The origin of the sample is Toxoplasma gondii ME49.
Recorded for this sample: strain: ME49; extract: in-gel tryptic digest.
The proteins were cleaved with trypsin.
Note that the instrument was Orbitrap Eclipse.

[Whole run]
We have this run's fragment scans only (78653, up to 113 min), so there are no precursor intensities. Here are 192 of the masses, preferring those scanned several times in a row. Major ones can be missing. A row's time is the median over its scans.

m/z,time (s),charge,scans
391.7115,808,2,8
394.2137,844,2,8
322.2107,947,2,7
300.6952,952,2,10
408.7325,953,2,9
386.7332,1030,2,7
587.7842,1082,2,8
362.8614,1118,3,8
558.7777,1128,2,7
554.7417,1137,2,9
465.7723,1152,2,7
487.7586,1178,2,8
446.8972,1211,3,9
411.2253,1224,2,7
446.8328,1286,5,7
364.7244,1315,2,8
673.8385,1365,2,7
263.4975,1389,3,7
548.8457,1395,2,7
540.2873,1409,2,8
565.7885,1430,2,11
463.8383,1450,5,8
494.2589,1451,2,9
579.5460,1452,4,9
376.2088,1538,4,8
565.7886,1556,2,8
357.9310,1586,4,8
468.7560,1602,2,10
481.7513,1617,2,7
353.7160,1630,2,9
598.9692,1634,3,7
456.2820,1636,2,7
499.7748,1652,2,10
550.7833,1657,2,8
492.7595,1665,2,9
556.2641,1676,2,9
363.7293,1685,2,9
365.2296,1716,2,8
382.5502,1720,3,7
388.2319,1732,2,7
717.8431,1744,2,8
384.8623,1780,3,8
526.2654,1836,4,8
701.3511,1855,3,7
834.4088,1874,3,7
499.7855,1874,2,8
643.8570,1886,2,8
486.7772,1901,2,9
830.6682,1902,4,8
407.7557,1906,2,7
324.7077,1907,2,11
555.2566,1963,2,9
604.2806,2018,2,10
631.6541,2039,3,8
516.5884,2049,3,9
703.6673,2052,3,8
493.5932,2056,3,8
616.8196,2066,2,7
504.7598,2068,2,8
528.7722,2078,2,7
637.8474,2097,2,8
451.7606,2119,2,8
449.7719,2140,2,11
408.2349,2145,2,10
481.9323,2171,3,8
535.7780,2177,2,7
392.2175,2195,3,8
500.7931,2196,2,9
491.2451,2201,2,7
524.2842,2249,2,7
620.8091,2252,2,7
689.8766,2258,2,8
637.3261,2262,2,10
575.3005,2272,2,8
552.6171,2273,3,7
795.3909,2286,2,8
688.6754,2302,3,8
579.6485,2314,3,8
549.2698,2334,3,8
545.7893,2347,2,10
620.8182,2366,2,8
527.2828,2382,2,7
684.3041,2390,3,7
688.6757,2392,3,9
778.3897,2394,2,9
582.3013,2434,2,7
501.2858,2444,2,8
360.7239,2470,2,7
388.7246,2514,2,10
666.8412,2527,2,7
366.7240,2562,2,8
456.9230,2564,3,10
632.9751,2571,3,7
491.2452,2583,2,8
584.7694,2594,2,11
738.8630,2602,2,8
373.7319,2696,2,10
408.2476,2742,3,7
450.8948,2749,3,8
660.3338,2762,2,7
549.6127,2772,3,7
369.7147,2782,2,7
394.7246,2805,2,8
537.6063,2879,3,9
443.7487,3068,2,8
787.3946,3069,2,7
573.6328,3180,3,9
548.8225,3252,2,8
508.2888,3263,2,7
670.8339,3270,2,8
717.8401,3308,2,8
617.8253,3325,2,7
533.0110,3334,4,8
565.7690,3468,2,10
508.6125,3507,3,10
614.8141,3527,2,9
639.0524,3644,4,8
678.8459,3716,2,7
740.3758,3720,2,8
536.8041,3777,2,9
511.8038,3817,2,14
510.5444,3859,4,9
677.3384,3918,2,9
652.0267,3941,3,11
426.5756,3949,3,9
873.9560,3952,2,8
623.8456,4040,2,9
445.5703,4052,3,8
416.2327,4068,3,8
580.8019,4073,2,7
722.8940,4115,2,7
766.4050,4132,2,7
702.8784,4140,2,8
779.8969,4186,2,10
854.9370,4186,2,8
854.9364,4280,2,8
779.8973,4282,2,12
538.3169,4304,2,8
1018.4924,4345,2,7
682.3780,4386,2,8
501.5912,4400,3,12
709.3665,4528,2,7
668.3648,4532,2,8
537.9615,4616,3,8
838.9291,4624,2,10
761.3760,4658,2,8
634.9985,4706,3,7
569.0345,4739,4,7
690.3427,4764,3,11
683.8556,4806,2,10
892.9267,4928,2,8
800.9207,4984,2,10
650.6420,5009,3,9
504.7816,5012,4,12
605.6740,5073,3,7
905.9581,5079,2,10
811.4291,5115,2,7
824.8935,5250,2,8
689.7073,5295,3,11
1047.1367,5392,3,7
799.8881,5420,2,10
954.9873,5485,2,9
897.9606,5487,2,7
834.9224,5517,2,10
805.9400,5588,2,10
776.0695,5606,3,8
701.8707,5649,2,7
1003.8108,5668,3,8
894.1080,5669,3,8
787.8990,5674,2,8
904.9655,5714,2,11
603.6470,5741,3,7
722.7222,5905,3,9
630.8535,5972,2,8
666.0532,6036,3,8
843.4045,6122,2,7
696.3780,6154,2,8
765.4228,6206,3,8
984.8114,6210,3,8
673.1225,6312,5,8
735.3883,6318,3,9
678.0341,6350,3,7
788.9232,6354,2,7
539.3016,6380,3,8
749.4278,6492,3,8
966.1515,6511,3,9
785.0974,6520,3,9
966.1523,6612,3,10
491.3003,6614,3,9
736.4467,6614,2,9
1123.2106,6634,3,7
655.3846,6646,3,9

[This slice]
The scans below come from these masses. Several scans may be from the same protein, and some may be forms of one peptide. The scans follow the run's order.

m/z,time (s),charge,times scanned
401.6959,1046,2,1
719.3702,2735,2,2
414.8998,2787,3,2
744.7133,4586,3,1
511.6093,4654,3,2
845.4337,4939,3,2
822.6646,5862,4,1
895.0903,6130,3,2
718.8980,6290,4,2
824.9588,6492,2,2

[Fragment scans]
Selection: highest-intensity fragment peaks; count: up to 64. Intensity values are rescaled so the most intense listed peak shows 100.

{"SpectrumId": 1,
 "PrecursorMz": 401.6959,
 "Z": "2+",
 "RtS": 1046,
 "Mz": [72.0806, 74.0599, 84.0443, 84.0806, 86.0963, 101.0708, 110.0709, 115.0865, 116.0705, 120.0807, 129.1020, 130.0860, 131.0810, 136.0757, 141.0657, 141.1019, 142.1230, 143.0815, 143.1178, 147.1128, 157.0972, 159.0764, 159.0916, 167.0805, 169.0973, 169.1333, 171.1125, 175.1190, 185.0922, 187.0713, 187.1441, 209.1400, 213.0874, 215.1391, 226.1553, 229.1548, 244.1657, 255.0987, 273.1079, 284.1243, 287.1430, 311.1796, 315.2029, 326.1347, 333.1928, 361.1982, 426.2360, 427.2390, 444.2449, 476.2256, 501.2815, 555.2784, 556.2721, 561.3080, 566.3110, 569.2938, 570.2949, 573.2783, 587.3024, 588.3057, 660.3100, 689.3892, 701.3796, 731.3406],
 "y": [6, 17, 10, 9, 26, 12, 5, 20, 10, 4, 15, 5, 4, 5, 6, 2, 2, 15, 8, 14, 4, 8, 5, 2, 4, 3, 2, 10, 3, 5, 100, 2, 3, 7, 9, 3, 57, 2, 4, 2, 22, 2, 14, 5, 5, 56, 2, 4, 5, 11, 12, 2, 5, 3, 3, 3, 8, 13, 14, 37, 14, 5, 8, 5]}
Best hit: AASPDWR (prob. 0.99)
Source protein: Transmembrane protein (TGME49_311210, S8EUS1)
Fragment annotation: a(2) 115.0865, b(2) 143.0815, imm. W 159.0916, y(1) 175.1190, y(4)^2 287.1430, y(2) 361.1982, y(3) 476.2256, y(4) 573.2783, y(5) 660.3100, y(6) 731.3406

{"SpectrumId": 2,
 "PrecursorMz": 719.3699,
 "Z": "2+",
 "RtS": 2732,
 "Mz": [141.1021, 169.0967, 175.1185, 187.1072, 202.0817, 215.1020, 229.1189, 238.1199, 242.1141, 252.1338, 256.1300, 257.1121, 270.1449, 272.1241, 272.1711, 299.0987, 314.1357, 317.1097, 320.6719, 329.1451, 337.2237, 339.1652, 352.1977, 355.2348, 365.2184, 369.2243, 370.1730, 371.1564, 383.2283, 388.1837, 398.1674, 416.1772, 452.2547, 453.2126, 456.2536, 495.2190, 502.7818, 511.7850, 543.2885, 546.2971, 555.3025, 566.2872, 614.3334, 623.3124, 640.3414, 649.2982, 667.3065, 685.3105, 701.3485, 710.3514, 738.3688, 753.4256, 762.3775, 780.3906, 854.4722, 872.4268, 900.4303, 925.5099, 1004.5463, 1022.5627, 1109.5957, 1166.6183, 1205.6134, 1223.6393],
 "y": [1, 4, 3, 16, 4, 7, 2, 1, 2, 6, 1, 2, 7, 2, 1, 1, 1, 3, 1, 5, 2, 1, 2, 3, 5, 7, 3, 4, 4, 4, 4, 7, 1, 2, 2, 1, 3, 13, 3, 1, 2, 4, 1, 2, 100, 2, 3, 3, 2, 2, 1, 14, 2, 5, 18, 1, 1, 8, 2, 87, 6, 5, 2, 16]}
Best hit: DVGGSPATIPSSPPR (prob. 0.99)
Source protein: Transmembrane protein (TGME49_311210, S8EUS1)
Fragment annotation: int. PA-CO 141.1021, int. PA 169.0967, y(1) 175.1185, a(2) 187.1072, int. GGS 202.0817, b(2) 215.1020, int. SPA-H2O 238.1199, int. GSP 242.1141, int. PAT-H2O 252.1338, int. SPA 256.1300, int. PAT 270.1449, b(3) 272.1241, y(2) 272.1711, b(4) 329.1451, y(3)-NH3 352.1977, y(3) 369.2243, int. PATI 383.2283, a(5) 388.1837, b(5)-H2O 398.1674, b(5) 416.1772, y(4) 456.2536, b(6)-H2O 495.2190, y(10)-H2O^2 502.7818, y(10)^2 511.7850, y(5) 543.2885, y(11)-H2O^2 546.2971, y(11)^2 555.3025, y(6)-NH3 623.3124, y(6) 640.3414, b(8)-H2O 667.3065, b(8) 685.3105, y(7) 753.4256, b(9)-H2O 780.3906, y(8) 854.4722, y(9) 925.5099, y(10)-H2O 1004.5463, y(10) 1022.5627, y(11) 1109.5957, y(12) 1166.6183, y(13) 1223.6393

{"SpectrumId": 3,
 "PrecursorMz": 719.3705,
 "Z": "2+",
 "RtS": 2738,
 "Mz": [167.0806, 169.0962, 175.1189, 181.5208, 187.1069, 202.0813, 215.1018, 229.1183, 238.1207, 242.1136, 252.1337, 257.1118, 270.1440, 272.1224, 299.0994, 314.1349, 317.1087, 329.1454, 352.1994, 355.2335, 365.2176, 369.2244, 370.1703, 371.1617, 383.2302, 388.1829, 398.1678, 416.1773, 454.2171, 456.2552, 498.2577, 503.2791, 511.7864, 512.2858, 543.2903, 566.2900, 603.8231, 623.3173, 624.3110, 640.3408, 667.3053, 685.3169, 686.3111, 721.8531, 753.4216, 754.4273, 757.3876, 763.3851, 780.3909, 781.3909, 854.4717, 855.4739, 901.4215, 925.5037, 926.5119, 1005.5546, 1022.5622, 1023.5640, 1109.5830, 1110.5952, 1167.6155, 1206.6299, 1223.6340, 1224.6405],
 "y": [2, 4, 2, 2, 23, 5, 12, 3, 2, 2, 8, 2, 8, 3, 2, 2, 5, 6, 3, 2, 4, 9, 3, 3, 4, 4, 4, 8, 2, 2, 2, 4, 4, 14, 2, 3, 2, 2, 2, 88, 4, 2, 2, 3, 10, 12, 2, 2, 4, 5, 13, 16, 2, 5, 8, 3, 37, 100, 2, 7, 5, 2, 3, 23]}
Same precursor as scan 2 and at about the same time. Recurring here: that scan's y(6), y(7), y(8), y(9), y(10), y(10)^2, y(11) and y(13).
Best hit: DVGGSPATIPSSPPR (prob. 0.99)
Source protein: Transmembrane protein (TGME49_311210, S8EUS1)
Fragment annotation: int. PA 169.0962, y(1) 175.1189, a(2) 187.1069, int. GGS 202.0813, b(2) 215.1018, int. GSP 242.1136, int. PAT-H2O 252.1337, int. PAT 270.1440, b(3) 272.1224, b(4) 329.1454, y(3)-NH3 352.1994, y(3) 369.2244, int. PATI 383.2302, a(5) 388.1829, b(5)-H2O 398.1678, b(5) 416.1773, y(4) 456.2552, y(10)-NH3^2 503.2791, y(10)^2 511.7864, y(5) 543.2903, y(6)-NH3 623.3173, y(6) 640.3408, b(8)-H2O 667.3053, b(8) 685.3169, y(7) 753.4216, b(9)-H2O 780.3909, y(8) 854.4717, y(9) 925.5037, y(10) 1022.5622, y(11) 1109.5830, y(13) 1223.6340

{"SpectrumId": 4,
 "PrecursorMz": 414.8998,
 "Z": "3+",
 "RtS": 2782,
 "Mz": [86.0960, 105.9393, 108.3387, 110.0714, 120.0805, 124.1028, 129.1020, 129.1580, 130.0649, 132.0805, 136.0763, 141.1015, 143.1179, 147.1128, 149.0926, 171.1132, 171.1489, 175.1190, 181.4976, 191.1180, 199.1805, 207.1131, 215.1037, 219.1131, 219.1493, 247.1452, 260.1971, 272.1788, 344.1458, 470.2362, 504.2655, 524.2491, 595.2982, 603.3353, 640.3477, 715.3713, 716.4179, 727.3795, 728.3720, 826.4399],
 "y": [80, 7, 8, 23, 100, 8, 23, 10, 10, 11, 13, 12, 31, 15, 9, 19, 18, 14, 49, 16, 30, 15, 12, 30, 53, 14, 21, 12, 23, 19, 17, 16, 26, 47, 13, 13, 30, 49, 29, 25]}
Best hit: VAFVVSGLHEGK (prob. 0.99)
Source protein: Transmembrane protein (TGME49_311210, S8EUS1)
Fragment annotation: imm. L/I 86.0960, imm. H 110.0714, imm. F 120.0805, y(1)-H2O 129.1020, a(2) 143.1179, y(1) 147.1128, b(2) 171.1132, y(4) 470.2362, y(6) 640.3477, y(7) 727.3795, y(8) 826.4399

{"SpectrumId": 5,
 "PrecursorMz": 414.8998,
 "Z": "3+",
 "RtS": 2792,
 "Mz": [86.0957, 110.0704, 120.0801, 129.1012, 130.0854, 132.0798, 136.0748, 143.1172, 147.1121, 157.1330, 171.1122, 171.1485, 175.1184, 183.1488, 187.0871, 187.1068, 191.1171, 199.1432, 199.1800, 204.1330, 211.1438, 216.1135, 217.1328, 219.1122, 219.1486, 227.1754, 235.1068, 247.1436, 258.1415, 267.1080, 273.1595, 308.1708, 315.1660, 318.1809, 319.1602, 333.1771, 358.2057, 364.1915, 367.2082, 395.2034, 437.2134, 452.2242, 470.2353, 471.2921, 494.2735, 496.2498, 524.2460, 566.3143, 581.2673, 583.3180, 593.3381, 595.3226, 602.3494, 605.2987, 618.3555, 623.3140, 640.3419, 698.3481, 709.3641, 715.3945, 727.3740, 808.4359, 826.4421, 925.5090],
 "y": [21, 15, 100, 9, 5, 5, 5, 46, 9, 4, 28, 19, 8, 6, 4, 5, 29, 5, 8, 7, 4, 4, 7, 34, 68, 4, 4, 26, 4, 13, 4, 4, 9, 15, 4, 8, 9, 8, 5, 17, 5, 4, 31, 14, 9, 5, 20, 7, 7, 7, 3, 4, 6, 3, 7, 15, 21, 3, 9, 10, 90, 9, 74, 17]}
The same precursor as scan 4 and at about the same time. Recurring here: scan 4's b(2), y(1), y(4), y(6), y(7) and y(8).
Best hit: VAFVVSGLHEGK (prob. 0.99)
Source protein: Transmembrane protein (TGME49_311210, S8EUS1)
Fragment annotation: imm. L/I 86.0957, imm. H 110.0704, imm. F 120.0801, y(1)-H2O 129.1012, y(1)-NH3 130.0854, a(2) 143.1172, y(1) 147.1121, b(2) 171.1122, int. VV-CO 171.1485, y(2)-NH3 187.1068, int. AF-CO 191.1171, int. VV 199.1432, y(2) 204.1330, int. AF 219.1122, int. FV-CO 219.1486, int. FV 247.1436, int. HE 267.1080, int. GLH 308.1708, y(3)-H2O 315.1660, b(3) 318.1809, y(3) 333.1771, y(7)^2 364.1915, int. SGLH 395.2034, int. GLHE 437.2134, y(4)-H2O 452.2242, y(4) 470.2353, y(5) 583.3180, y(6)-NH3 623.3140, y(6) 640.3419, y(7)-H2O 709.3641, y(7) 727.3740, y(8)-H2O 808.4359, y(8) 826.4421, y(9) 925.5090

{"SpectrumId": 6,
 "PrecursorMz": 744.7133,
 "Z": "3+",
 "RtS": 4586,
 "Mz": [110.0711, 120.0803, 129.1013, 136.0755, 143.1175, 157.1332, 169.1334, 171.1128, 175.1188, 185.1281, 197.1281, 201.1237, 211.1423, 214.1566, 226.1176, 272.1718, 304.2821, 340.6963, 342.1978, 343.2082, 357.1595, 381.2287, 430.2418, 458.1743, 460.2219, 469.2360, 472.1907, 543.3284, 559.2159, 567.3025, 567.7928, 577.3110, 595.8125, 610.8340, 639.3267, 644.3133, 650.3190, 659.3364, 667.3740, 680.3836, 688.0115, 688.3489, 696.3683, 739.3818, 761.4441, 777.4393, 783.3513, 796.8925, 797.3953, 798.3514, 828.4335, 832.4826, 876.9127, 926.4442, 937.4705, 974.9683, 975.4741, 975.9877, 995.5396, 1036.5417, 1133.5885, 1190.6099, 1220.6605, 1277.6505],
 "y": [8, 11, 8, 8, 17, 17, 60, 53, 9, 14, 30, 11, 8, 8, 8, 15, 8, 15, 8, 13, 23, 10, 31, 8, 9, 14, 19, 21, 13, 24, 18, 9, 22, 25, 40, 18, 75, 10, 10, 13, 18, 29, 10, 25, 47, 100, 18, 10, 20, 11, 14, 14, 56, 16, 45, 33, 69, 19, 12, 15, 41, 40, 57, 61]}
Best hit: VALPVC(cam)DSLSGPVC(cam)PHLSAPR (prob. 0.99)
Source protein: Transmembrane protein (TGME49_311210, S8EUS1)
Fragment annotation: imm. H 110.0711, a(2) 143.1175, int. PV-CO 169.1334, b(2) 171.1128, y(1) 175.1188, int. PV 197.1281, int. SL 201.1237, int. LP 211.1423, y(2) 272.1718, y(6)^2 340.6963, y(3) 343.2082, int. PVC(cam) 357.1595, y(4) 430.2418, y(8)^2 469.2360, y(5) 543.3284, int. PVC(cam)DS 559.2159, y(10)^2 567.3025, y(11)^2 595.8125, y(12)^2 639.3267, y(18)^3 650.3190, y(6) 680.3836, y(19)^3 688.0115, y(19)^3+i 688.3489, y(14)^2 739.3818, y(7) 777.4393, y(15)^2 796.8925, y(16)^2 876.9127, y(17)^2 926.4442, y(8) 937.4705, y(18)^2 974.9683, y(18)^2+i 975.4741, y(9) 1036.5417, y(10) 1133.5885, y(11) 1190.6099, y(12) 1277.6505
Probable co-eluting peptide: ALLDEDGDALPGAYAPPHAALR, charge 3, m/z 745.05; its peaks: b(2) 185.1281, y(7) 761.4441, y(8) 832.4826, y(9) 995.5396, y(12) 1220.6605

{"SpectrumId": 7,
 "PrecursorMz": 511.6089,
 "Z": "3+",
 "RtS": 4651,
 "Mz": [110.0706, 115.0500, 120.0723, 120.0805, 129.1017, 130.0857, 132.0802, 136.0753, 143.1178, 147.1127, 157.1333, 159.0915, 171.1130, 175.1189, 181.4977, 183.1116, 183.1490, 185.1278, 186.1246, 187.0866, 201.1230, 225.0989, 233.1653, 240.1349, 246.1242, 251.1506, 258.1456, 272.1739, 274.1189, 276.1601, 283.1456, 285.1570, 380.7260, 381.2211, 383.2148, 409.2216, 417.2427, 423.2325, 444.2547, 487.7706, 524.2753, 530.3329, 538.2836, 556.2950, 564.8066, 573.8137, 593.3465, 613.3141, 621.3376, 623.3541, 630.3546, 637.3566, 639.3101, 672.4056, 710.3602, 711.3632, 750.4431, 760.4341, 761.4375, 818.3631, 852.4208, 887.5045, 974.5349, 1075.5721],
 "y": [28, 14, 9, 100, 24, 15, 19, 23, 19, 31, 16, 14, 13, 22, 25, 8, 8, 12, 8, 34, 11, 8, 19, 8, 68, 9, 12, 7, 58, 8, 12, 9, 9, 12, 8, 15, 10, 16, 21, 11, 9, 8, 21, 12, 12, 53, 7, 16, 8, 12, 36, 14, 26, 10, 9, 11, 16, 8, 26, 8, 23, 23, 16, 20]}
Best hit: SWIATSHLLTFEK (prob. 0.99)
Source protein: Transmembrane protein (TGME49_311210, S8EUS1)
Fragment annotation: imm. H 110.0706, imm. F 120.0805, y(1)-H2O 129.1017, y(1)-NH3 130.0857, y(1) 147.1127, int. IA-CO 157.1333, imm. W 159.0915, int. IA 185.1278, int. SH 225.0989, a(2) 246.1242, int. HL 251.1506, y(2)-H2O 258.1456, b(2) 274.1189, y(2) 276.1601, y(7)^2 444.2547, y(8)^2 487.7706, y(4) 524.2753, y(10)-H2O^2 564.8066, y(10)^2 573.8137, y(11)^2 630.3546, y(5) 637.3566, y(6) 750.4431, y(7) 887.5045, y(8) 974.5349, y(9) 1075.5721

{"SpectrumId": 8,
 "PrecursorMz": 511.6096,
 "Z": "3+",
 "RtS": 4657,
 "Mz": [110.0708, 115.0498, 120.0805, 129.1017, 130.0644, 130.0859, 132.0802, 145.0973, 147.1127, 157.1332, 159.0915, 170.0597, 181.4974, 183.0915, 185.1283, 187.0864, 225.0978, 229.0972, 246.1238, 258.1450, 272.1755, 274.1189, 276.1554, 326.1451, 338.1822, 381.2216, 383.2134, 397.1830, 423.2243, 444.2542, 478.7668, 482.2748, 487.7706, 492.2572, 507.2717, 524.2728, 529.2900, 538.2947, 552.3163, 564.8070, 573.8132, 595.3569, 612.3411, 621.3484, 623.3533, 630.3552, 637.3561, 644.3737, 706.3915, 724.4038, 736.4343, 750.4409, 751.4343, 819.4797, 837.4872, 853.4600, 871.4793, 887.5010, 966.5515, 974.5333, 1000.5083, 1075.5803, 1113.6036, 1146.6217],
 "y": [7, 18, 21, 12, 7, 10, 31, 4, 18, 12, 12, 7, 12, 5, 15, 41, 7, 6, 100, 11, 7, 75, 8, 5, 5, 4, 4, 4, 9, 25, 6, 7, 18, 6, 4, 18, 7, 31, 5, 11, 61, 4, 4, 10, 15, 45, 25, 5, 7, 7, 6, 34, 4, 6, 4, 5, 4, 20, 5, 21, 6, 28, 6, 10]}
The same precursor as scan 7 and at about the same time. The peaks in common include that scan's y(6), y(7), y(7)^2, y(8), y(8)^2, y(9), y(10)^2 and y(11)^2.
Best hit: SWIATSHLLTFEK (prob. 0.99)
Source protein: Transmembrane protein (TGME49_311210, S8EUS1)
Fragment annotation: imm. H 110.0708, imm. F 120.0805, y(1)-H2O 129.1017, y(1)-NH3 130.0859, y(1) 147.1127, int. IA-CO 157.1332, imm. W 159.0915, int. IA 185.1283, int. SH 225.0978, a(2) 246.1238, y(2)-H2O 258.1450, b(2) 274.1189, y(2) 276.1554, int. TSH 326.1451, int. SHL 338.1822, int. ATSH 397.1830, y(3) 423.2243, y(7)^2 444.2542, y(8)-H2O^2 478.7668, y(8)^2 487.7706, y(4) 524.2728, y(9)-H2O^2 529.2900, y(9)^2 538.2947, y(10)-H2O^2 564.8070, y(10)^2 573.8132, y(11)-H2O^2 621.3484, y(11)^2 630.3552, y(5) 637.3561, y(6) 750.4409, y(7) 887.5010, y(8) 974.5333, y(9) 1075.5803, y(10) 1146.6217

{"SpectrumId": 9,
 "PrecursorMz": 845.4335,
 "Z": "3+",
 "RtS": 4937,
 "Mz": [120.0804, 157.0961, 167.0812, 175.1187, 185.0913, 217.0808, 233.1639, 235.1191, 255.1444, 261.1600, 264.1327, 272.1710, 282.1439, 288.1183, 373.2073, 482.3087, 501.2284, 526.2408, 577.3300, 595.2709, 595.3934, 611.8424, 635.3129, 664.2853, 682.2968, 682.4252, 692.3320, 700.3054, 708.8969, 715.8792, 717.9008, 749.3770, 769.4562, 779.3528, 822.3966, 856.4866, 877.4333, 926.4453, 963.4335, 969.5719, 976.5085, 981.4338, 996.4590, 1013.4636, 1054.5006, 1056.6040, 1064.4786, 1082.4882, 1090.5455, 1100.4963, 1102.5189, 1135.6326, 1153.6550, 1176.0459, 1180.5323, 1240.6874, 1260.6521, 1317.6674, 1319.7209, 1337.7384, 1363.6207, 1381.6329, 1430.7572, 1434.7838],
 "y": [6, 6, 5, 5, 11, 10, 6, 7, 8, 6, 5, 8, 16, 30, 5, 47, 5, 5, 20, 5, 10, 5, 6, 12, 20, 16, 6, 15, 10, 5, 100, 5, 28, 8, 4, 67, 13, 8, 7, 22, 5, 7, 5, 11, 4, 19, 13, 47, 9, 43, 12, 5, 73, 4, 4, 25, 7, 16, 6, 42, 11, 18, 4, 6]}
Best hit: TDAIPHGSFSSPPSPSLSSSLPLPR (prob. 0.99)
Source protein: Transmembrane protein (TGME49_311210, S8EUS1)
Fragment annotation: imm. F 120.0804, int. SP-CO 157.0961, int. SP-H2O 167.0812, y(1) 175.1187, int. SP 185.0913, b(2) 217.0808, int. PH 235.1191, y(2)-NH3 255.1444, int. SPP-H2O 264.1327, y(2) 272.1710, int. SPP 282.1439, b(3) 288.1183, y(4) 482.3087, int. PHGSF 526.2408, y(11)^2 577.3300, y(5) 595.3934, y(12)-H2O^2 611.8424, b(6) 635.3129, y(6) 682.4252, b(7) 692.3320, y(14)-H2O^2 708.8969, y(14)^2 717.9008, y(7) 769.4562, y(8) 856.4866, b(9) 926.4453, y(9) 969.5719, b(10) 1013.4636, y(10) 1056.6040, b(11)-H2O 1082.4882, b(11) 1100.4963, y(11)-H2O 1135.6326, y(11) 1153.6550, y(12) 1240.6874, y(13)-H2O 1319.7209, y(13) 1337.7384, b(14)-H2O 1363.6207, b(14) 1381.6329, y(14) 1434.7838

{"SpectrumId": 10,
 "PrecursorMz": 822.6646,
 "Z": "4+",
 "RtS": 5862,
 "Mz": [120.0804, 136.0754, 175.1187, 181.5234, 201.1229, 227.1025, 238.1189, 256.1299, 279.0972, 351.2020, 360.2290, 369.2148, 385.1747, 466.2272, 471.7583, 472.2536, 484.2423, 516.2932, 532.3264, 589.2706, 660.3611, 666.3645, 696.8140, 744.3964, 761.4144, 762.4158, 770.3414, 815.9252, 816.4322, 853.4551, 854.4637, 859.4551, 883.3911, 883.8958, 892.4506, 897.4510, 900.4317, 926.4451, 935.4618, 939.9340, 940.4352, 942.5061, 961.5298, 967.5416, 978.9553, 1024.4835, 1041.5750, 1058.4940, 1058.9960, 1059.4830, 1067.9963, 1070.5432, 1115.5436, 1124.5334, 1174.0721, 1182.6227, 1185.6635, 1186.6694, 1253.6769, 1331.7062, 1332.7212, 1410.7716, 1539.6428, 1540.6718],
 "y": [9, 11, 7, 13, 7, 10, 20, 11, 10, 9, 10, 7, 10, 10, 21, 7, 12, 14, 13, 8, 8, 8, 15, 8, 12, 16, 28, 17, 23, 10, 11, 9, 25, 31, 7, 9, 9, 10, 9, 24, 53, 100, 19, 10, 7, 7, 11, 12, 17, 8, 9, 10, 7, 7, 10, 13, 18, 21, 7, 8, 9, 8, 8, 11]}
Best hit: GRHDHSAC(cam)ALASEFPELPASLVPTVEPFPR (prob. 0.90)
Source protein: Transmembrane protein (TGME49_311210, S8EUS1)
Fragment annotation: imm. F 120.0804, y(1) 175.1187, int. PAS-H2O 238.1189, int. PAS 256.1299, int. LPAS 369.2148, y(8)^2 471.7583, y(4) 516.2932, b(16)^3 589.2706, b(13)^2 696.8140, y(6) 744.3964, b(14)^2 770.3414, b(16)^2 883.3911, b(16)^2+i 883.8958, b(17)^2 939.9340, b(17)^2+i 940.4352, y(8) 942.5061, y(9) 1041.5750, b(20)-H2O^2 1058.4940, b(20)-NH3^2 1058.9960

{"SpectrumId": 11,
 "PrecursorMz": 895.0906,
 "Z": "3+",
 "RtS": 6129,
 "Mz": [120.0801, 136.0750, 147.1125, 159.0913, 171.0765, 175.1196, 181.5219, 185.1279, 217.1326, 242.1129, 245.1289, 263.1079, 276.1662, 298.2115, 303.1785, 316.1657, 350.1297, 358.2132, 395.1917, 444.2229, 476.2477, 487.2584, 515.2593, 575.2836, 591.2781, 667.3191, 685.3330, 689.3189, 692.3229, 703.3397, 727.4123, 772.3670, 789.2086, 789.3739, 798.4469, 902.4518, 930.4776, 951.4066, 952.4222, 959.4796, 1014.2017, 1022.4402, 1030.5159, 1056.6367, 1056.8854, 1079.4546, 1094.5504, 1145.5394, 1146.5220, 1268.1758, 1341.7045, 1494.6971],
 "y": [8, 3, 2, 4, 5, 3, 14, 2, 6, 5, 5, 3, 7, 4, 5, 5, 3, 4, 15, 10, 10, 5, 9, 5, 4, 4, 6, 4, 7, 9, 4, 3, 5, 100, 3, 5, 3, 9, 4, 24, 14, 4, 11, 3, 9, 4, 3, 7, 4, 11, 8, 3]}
Best hit: STAPFAQPFLESDFDAGLPTDAETR (prob. 0.99)
Source protein: Transmembrane protein (TGME49_311210, S8EUS1)
Fragment annotation: imm. F 120.0801, b(2)-H2O 171.0765, y(1) 175.1196, int. PF-CO 217.1326, b(3)-H2O 242.1129, int. PF 245.1289, y(2) 276.1662, int. APF 316.1657, int. PFL 358.2132, y(7)^2 395.1917, int. PFAQ 444.2229, y(4) 476.2477, int. PFLE 487.2584, b(6) 575.2836, y(5) 591.2781, b(7)-H2O 685.3330, int. PFLESD 689.3189, y(6) 692.3229, b(7) 703.3397, y(7) 789.3739, y(8) 902.4518, y(9) 959.4796, y(10) 1030.5159, y(11) 1145.5394

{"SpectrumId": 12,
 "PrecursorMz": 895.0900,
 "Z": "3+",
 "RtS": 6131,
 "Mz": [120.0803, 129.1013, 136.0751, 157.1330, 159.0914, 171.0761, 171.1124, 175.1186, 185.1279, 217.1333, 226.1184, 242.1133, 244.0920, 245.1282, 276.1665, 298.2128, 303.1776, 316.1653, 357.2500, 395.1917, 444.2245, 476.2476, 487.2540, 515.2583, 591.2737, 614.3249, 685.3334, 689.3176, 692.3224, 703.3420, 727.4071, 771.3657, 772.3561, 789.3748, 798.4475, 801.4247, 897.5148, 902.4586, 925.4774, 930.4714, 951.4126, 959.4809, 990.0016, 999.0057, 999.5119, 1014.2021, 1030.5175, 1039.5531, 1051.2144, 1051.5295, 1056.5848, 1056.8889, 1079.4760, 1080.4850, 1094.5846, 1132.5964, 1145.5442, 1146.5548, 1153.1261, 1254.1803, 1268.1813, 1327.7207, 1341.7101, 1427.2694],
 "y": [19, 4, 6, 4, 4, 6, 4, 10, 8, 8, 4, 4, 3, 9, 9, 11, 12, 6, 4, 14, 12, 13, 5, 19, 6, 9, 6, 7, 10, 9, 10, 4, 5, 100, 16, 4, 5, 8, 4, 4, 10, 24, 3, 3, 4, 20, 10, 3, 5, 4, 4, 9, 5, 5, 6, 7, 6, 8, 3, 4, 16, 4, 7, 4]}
Same precursor as scan 11 and at about the same time. The peaks in common include that scan's y(5), y(6), y(7), y(7)^2, y(8), y(9), y(10) and y(11).
Best hit: STAPFAQPFLESDFDAGLPTDAETR (prob. 0.90)
Source protein: Transmembrane protein (TGME49_311210, S8EUS1)
Fragment annotation: imm. F 120.0803, b(2)-H2O 171.0761, int. GL 171.1124, y(1) 175.1186, int. PF-CO 217.1333, int. QP 226.1184, b(3)-H2O 242.1133, int. DAG 244.0920, int. PF 245.1282, y(2) 276.1665, int. APF 316.1653, y(7)^2 395.1917, int. PFAQ 444.2245, y(4) 476.2476, int. PFLE 487.2540, y(5) 591.2737, b(7)-H2O 685.3334, int. PFLESD 689.3176, y(6) 692.3224, b(7) 703.3420, y(7)-H2O 771.3657, y(7) 789.3748, y(8) 902.4586, y(9) 959.4809, y(10) 1030.5175, y(11) 1145.5442, y(11)+i 1146.5548

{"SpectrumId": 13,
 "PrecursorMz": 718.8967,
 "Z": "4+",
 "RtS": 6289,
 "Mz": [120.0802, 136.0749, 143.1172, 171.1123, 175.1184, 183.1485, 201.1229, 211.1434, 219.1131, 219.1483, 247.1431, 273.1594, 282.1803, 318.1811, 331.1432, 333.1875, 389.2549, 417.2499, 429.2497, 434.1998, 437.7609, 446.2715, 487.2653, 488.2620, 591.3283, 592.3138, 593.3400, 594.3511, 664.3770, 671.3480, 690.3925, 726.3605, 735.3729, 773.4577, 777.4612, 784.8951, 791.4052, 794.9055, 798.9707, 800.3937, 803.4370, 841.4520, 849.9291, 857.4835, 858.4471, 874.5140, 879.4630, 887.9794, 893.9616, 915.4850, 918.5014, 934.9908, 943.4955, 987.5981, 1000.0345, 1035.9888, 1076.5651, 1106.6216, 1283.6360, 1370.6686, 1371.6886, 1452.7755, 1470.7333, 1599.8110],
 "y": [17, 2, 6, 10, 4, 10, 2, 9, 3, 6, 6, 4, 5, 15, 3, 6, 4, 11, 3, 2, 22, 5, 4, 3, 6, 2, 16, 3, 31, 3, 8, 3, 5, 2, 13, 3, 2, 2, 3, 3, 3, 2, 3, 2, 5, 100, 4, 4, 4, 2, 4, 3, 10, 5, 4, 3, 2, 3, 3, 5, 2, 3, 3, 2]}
Best hit: VAFVVSGLHEGKEVFSAQIPLAFLASR (prob. 0.99)
Source protein: Transmembrane protein (TGME49_311210, S8EUS1)
Fragment annotation: imm. F 120.0802, a(2) 143.1172, b(2) 171.1123, y(1) 175.1184, int. IP-CO 183.1485, int. IP 211.1434, int. AF 219.1131, int. FV-CO 219.1483, int. FV 247.1431, int. PLA 282.1803, b(3) 318.1811, y(3) 333.1875, a(4) 389.2549, b(4) 417.2499, y(4)-NH3 429.2497, int. FSAQ 434.1998, y(8)^2 437.7609, y(4) 446.2715, y(5) 593.3400, y(6) 664.3770, b(8) 773.4577, y(7) 777.4612, y(8)-NH3 857.4835, y(8) 874.5140, b(17)^2 879.4630, b(18)^2 943.4955, y(9) 987.5981, b(19)^2 1000.0345, b(14) 1452.7755

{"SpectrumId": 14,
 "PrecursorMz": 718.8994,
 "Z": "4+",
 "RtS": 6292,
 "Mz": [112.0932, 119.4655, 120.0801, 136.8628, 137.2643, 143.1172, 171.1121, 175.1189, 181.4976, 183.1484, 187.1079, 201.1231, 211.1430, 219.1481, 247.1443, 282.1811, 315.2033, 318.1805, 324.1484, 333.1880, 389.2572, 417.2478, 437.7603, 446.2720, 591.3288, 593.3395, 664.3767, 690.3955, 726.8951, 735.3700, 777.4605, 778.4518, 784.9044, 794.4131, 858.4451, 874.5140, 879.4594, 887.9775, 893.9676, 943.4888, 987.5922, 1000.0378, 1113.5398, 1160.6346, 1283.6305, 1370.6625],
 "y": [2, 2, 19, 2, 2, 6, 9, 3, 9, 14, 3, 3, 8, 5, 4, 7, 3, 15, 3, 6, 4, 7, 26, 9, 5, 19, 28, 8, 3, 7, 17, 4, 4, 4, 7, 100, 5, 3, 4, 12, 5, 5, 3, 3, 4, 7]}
Same precursor as scan 13 and at about the same time. Recurring here: that scan's y(3), y(4), y(5), y(6), y(7), y(8), y(8)^2 and y(9).
Best hit: VAFVVSGLHEGKEVFSAQIPLAFLASR (prob. 0.99)
Source protein: Transmembrane protein (TGME49_311210, S8EUS1)
Fragment annotation: imm. F 120.0801, a(2) 143.1172, b(2) 171.1121, y(1) 175.1189, int. IP-CO 183.1484, int. VS 187.1079, int. IP 211.1430, int. FV-CO 219.1481, int. FV 247.1443, int. PLA 282.1811, b(3) 318.1805, y(3) 333.1880, a(4) 389.2572, b(4) 417.2478, y(8)^2 437.7603, y(4) 446.2720, y(5) 593.3395, y(6) 664.3767, b(14)^2 726.8951, y(7) 777.4605, y(8) 874.5140, b(17)^2 879.4594, b(18)^2 943.4888, y(9) 987.5922, b(19)^2 1000.0378

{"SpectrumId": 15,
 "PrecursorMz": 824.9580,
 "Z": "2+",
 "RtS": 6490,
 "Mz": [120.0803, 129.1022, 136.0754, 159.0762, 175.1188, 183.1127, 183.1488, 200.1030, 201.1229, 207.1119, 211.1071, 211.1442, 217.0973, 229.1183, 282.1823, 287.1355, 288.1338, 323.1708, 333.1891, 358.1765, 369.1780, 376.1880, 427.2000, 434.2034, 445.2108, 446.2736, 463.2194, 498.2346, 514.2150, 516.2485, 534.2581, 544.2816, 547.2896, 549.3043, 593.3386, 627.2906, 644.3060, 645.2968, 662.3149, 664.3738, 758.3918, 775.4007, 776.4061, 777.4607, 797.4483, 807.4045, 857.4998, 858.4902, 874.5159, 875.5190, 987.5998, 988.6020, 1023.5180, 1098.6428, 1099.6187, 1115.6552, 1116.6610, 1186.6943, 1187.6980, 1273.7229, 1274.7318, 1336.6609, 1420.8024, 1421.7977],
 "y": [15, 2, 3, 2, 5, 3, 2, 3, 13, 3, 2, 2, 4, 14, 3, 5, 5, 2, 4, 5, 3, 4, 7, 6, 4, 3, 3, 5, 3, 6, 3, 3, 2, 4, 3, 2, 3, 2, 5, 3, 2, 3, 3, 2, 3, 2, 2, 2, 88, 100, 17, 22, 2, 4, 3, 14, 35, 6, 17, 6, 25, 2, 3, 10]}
Against scan 13, the neutral mass is about 1223.66 Da lighter. The peaks in common include scan 13's y(1), y(3), y(4), y(5), y(6), y(7), y(8) and y(9). Moved by the same mass: that scan's b(14) to 229.1183 (b(2) here).
Best hit: EVFSAQIPLAFLASR (prob. 0.99)
Source protein: Transmembrane protein (TGME49_311210, S8EUS1)
Fragment annotation: imm. F 120.0803, int. SA 159.0762, y(1) 175.1188, int. IP-CO 183.1488, int. AQ 200.1030, a(2) 201.1229, b(2)-H2O 211.1071, int. IP 211.1442, b(2) 229.1183, int. PLA 282.1823, int. SAQ 287.1355, y(3) 333.1891, b(3)-H2O 358.1765, b(3) 376.1880, int. FSAQ 434.2034, b(4)-H2O 445.2108, y(4) 446.2736, b(4) 463.2194, b(5)-H2O 516.2485, b(5) 534.2581, y(5) 593.3386, b(6)-H2O 644.3060, b(6)-NH3 645.2968, b(6) 662.3149, y(6) 664.3738, b(7) 775.4007, y(7) 777.4607, y(8)-NH3 857.4998, y(8) 874.5159, y(9) 987.5998, y(10)-NH3 1098.6428, y(10) 1115.6552, y(11) 1186.6943, y(12) 1273.7229, y(13) 1420.8024

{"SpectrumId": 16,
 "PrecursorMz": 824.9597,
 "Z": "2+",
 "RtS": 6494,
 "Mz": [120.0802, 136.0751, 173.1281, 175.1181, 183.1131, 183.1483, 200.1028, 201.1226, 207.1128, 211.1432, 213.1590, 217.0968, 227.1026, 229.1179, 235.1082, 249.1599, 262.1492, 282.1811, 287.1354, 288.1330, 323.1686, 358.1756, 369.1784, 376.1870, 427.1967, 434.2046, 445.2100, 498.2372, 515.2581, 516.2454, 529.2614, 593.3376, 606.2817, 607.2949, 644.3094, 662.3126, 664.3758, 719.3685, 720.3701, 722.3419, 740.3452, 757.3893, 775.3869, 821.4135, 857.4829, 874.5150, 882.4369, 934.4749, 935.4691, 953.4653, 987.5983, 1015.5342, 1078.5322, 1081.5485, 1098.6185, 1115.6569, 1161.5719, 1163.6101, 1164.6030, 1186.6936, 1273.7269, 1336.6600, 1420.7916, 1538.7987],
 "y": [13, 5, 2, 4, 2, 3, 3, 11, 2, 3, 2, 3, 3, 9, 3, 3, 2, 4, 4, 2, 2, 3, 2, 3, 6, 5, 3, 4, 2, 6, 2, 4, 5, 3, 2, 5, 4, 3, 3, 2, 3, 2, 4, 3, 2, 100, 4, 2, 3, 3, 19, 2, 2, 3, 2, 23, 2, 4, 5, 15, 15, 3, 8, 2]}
Same precursor as scan 15 and at about the same time. Recurring here: scan 15's y(5), y(6), y(8), y(9), y(10), y(11), y(12) and y(13).
Best hit: EVFSAQIPLAFLASR (prob. 0.99)
Source protein: Transmembrane protein (TGME49_311210, S8EUS1)
Fragment annotation: imm. F 120.0802, y(1) 175.1181, int. IP-CO 183.1483, int. AQ 200.1028, a(2) 201.1226, int. FS-CO 207.1128, int. IP 211.1432, int. FS-H2O 217.0968, b(2) 229.1179, int. FS 235.1082, y(2) 262.1492, int. PLA 282.1811, int. SAQ 287.1354, b(3)-H2O 358.1756, b(3) 376.1870, int. FSAQ 434.2046, b(4)-H2O 445.2100, b(5)-H2O 516.2454, y(5) 593.3376, b(6)-H2O 644.3094, b(6) 662.3126, y(6) 664.3758, b(7)-H2O 757.3893, b(7) 775.3869, y(8)-NH3 857.4829, y(8) 874.5150, y(9) 987.5983, y(10)-NH3 1098.6185, y(10) 1115.6569, y(11) 1186.6936, y(12) 1273.7269, y(13) 1420.7916

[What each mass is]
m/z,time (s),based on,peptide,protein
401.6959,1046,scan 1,AASPDWR,Transmembrane protein (S8EUS1)
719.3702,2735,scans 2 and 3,DVGGSPATIPSSPPR,Transmembrane protein (S8EUS1)
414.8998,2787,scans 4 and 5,VAFVVSGLHEGK,Transmembrane protein (S8EUS1)
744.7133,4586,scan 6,VALPVC(cam)DSLSGPVC(cam)PHLSAPR,Transmembrane protein (S8EUS1)
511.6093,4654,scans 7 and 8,SWIATSHLLTFEK,Transmembrane protein (S8EUS1)
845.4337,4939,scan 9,TDAIPHGSFSSPPSPSLSSSLPLPR,Transmembrane protein (S8EUS1)
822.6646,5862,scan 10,GRHDHSAC(cam)ALASEFPELPASLVPTVEPFPR,Transmembrane protein (S8EUS1)
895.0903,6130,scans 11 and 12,STAPFAQPFLESDFDAGLPTDAETR,Transmembrane protein (S8EUS1)
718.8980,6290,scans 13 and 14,VAFVVSGLHEGKEVFSAQIPLAFLASR,Transmembrane protein (S8EUS1)
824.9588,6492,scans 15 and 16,EVFSAQIPLAFLASR,Transmembrane protein (S8EUS1)

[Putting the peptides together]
- Scans 1, 2, 3, 4, 5, 6, 7, 8, 9, 10, 11, 12, 13, 14, 15 and 16: 10 peptides of Transmembrane protein (TGME49_311210, S8EUS1). These scans cover residues 130-150, 432-499, 530-551, 571-595 and 648-674 of its 1818 residues.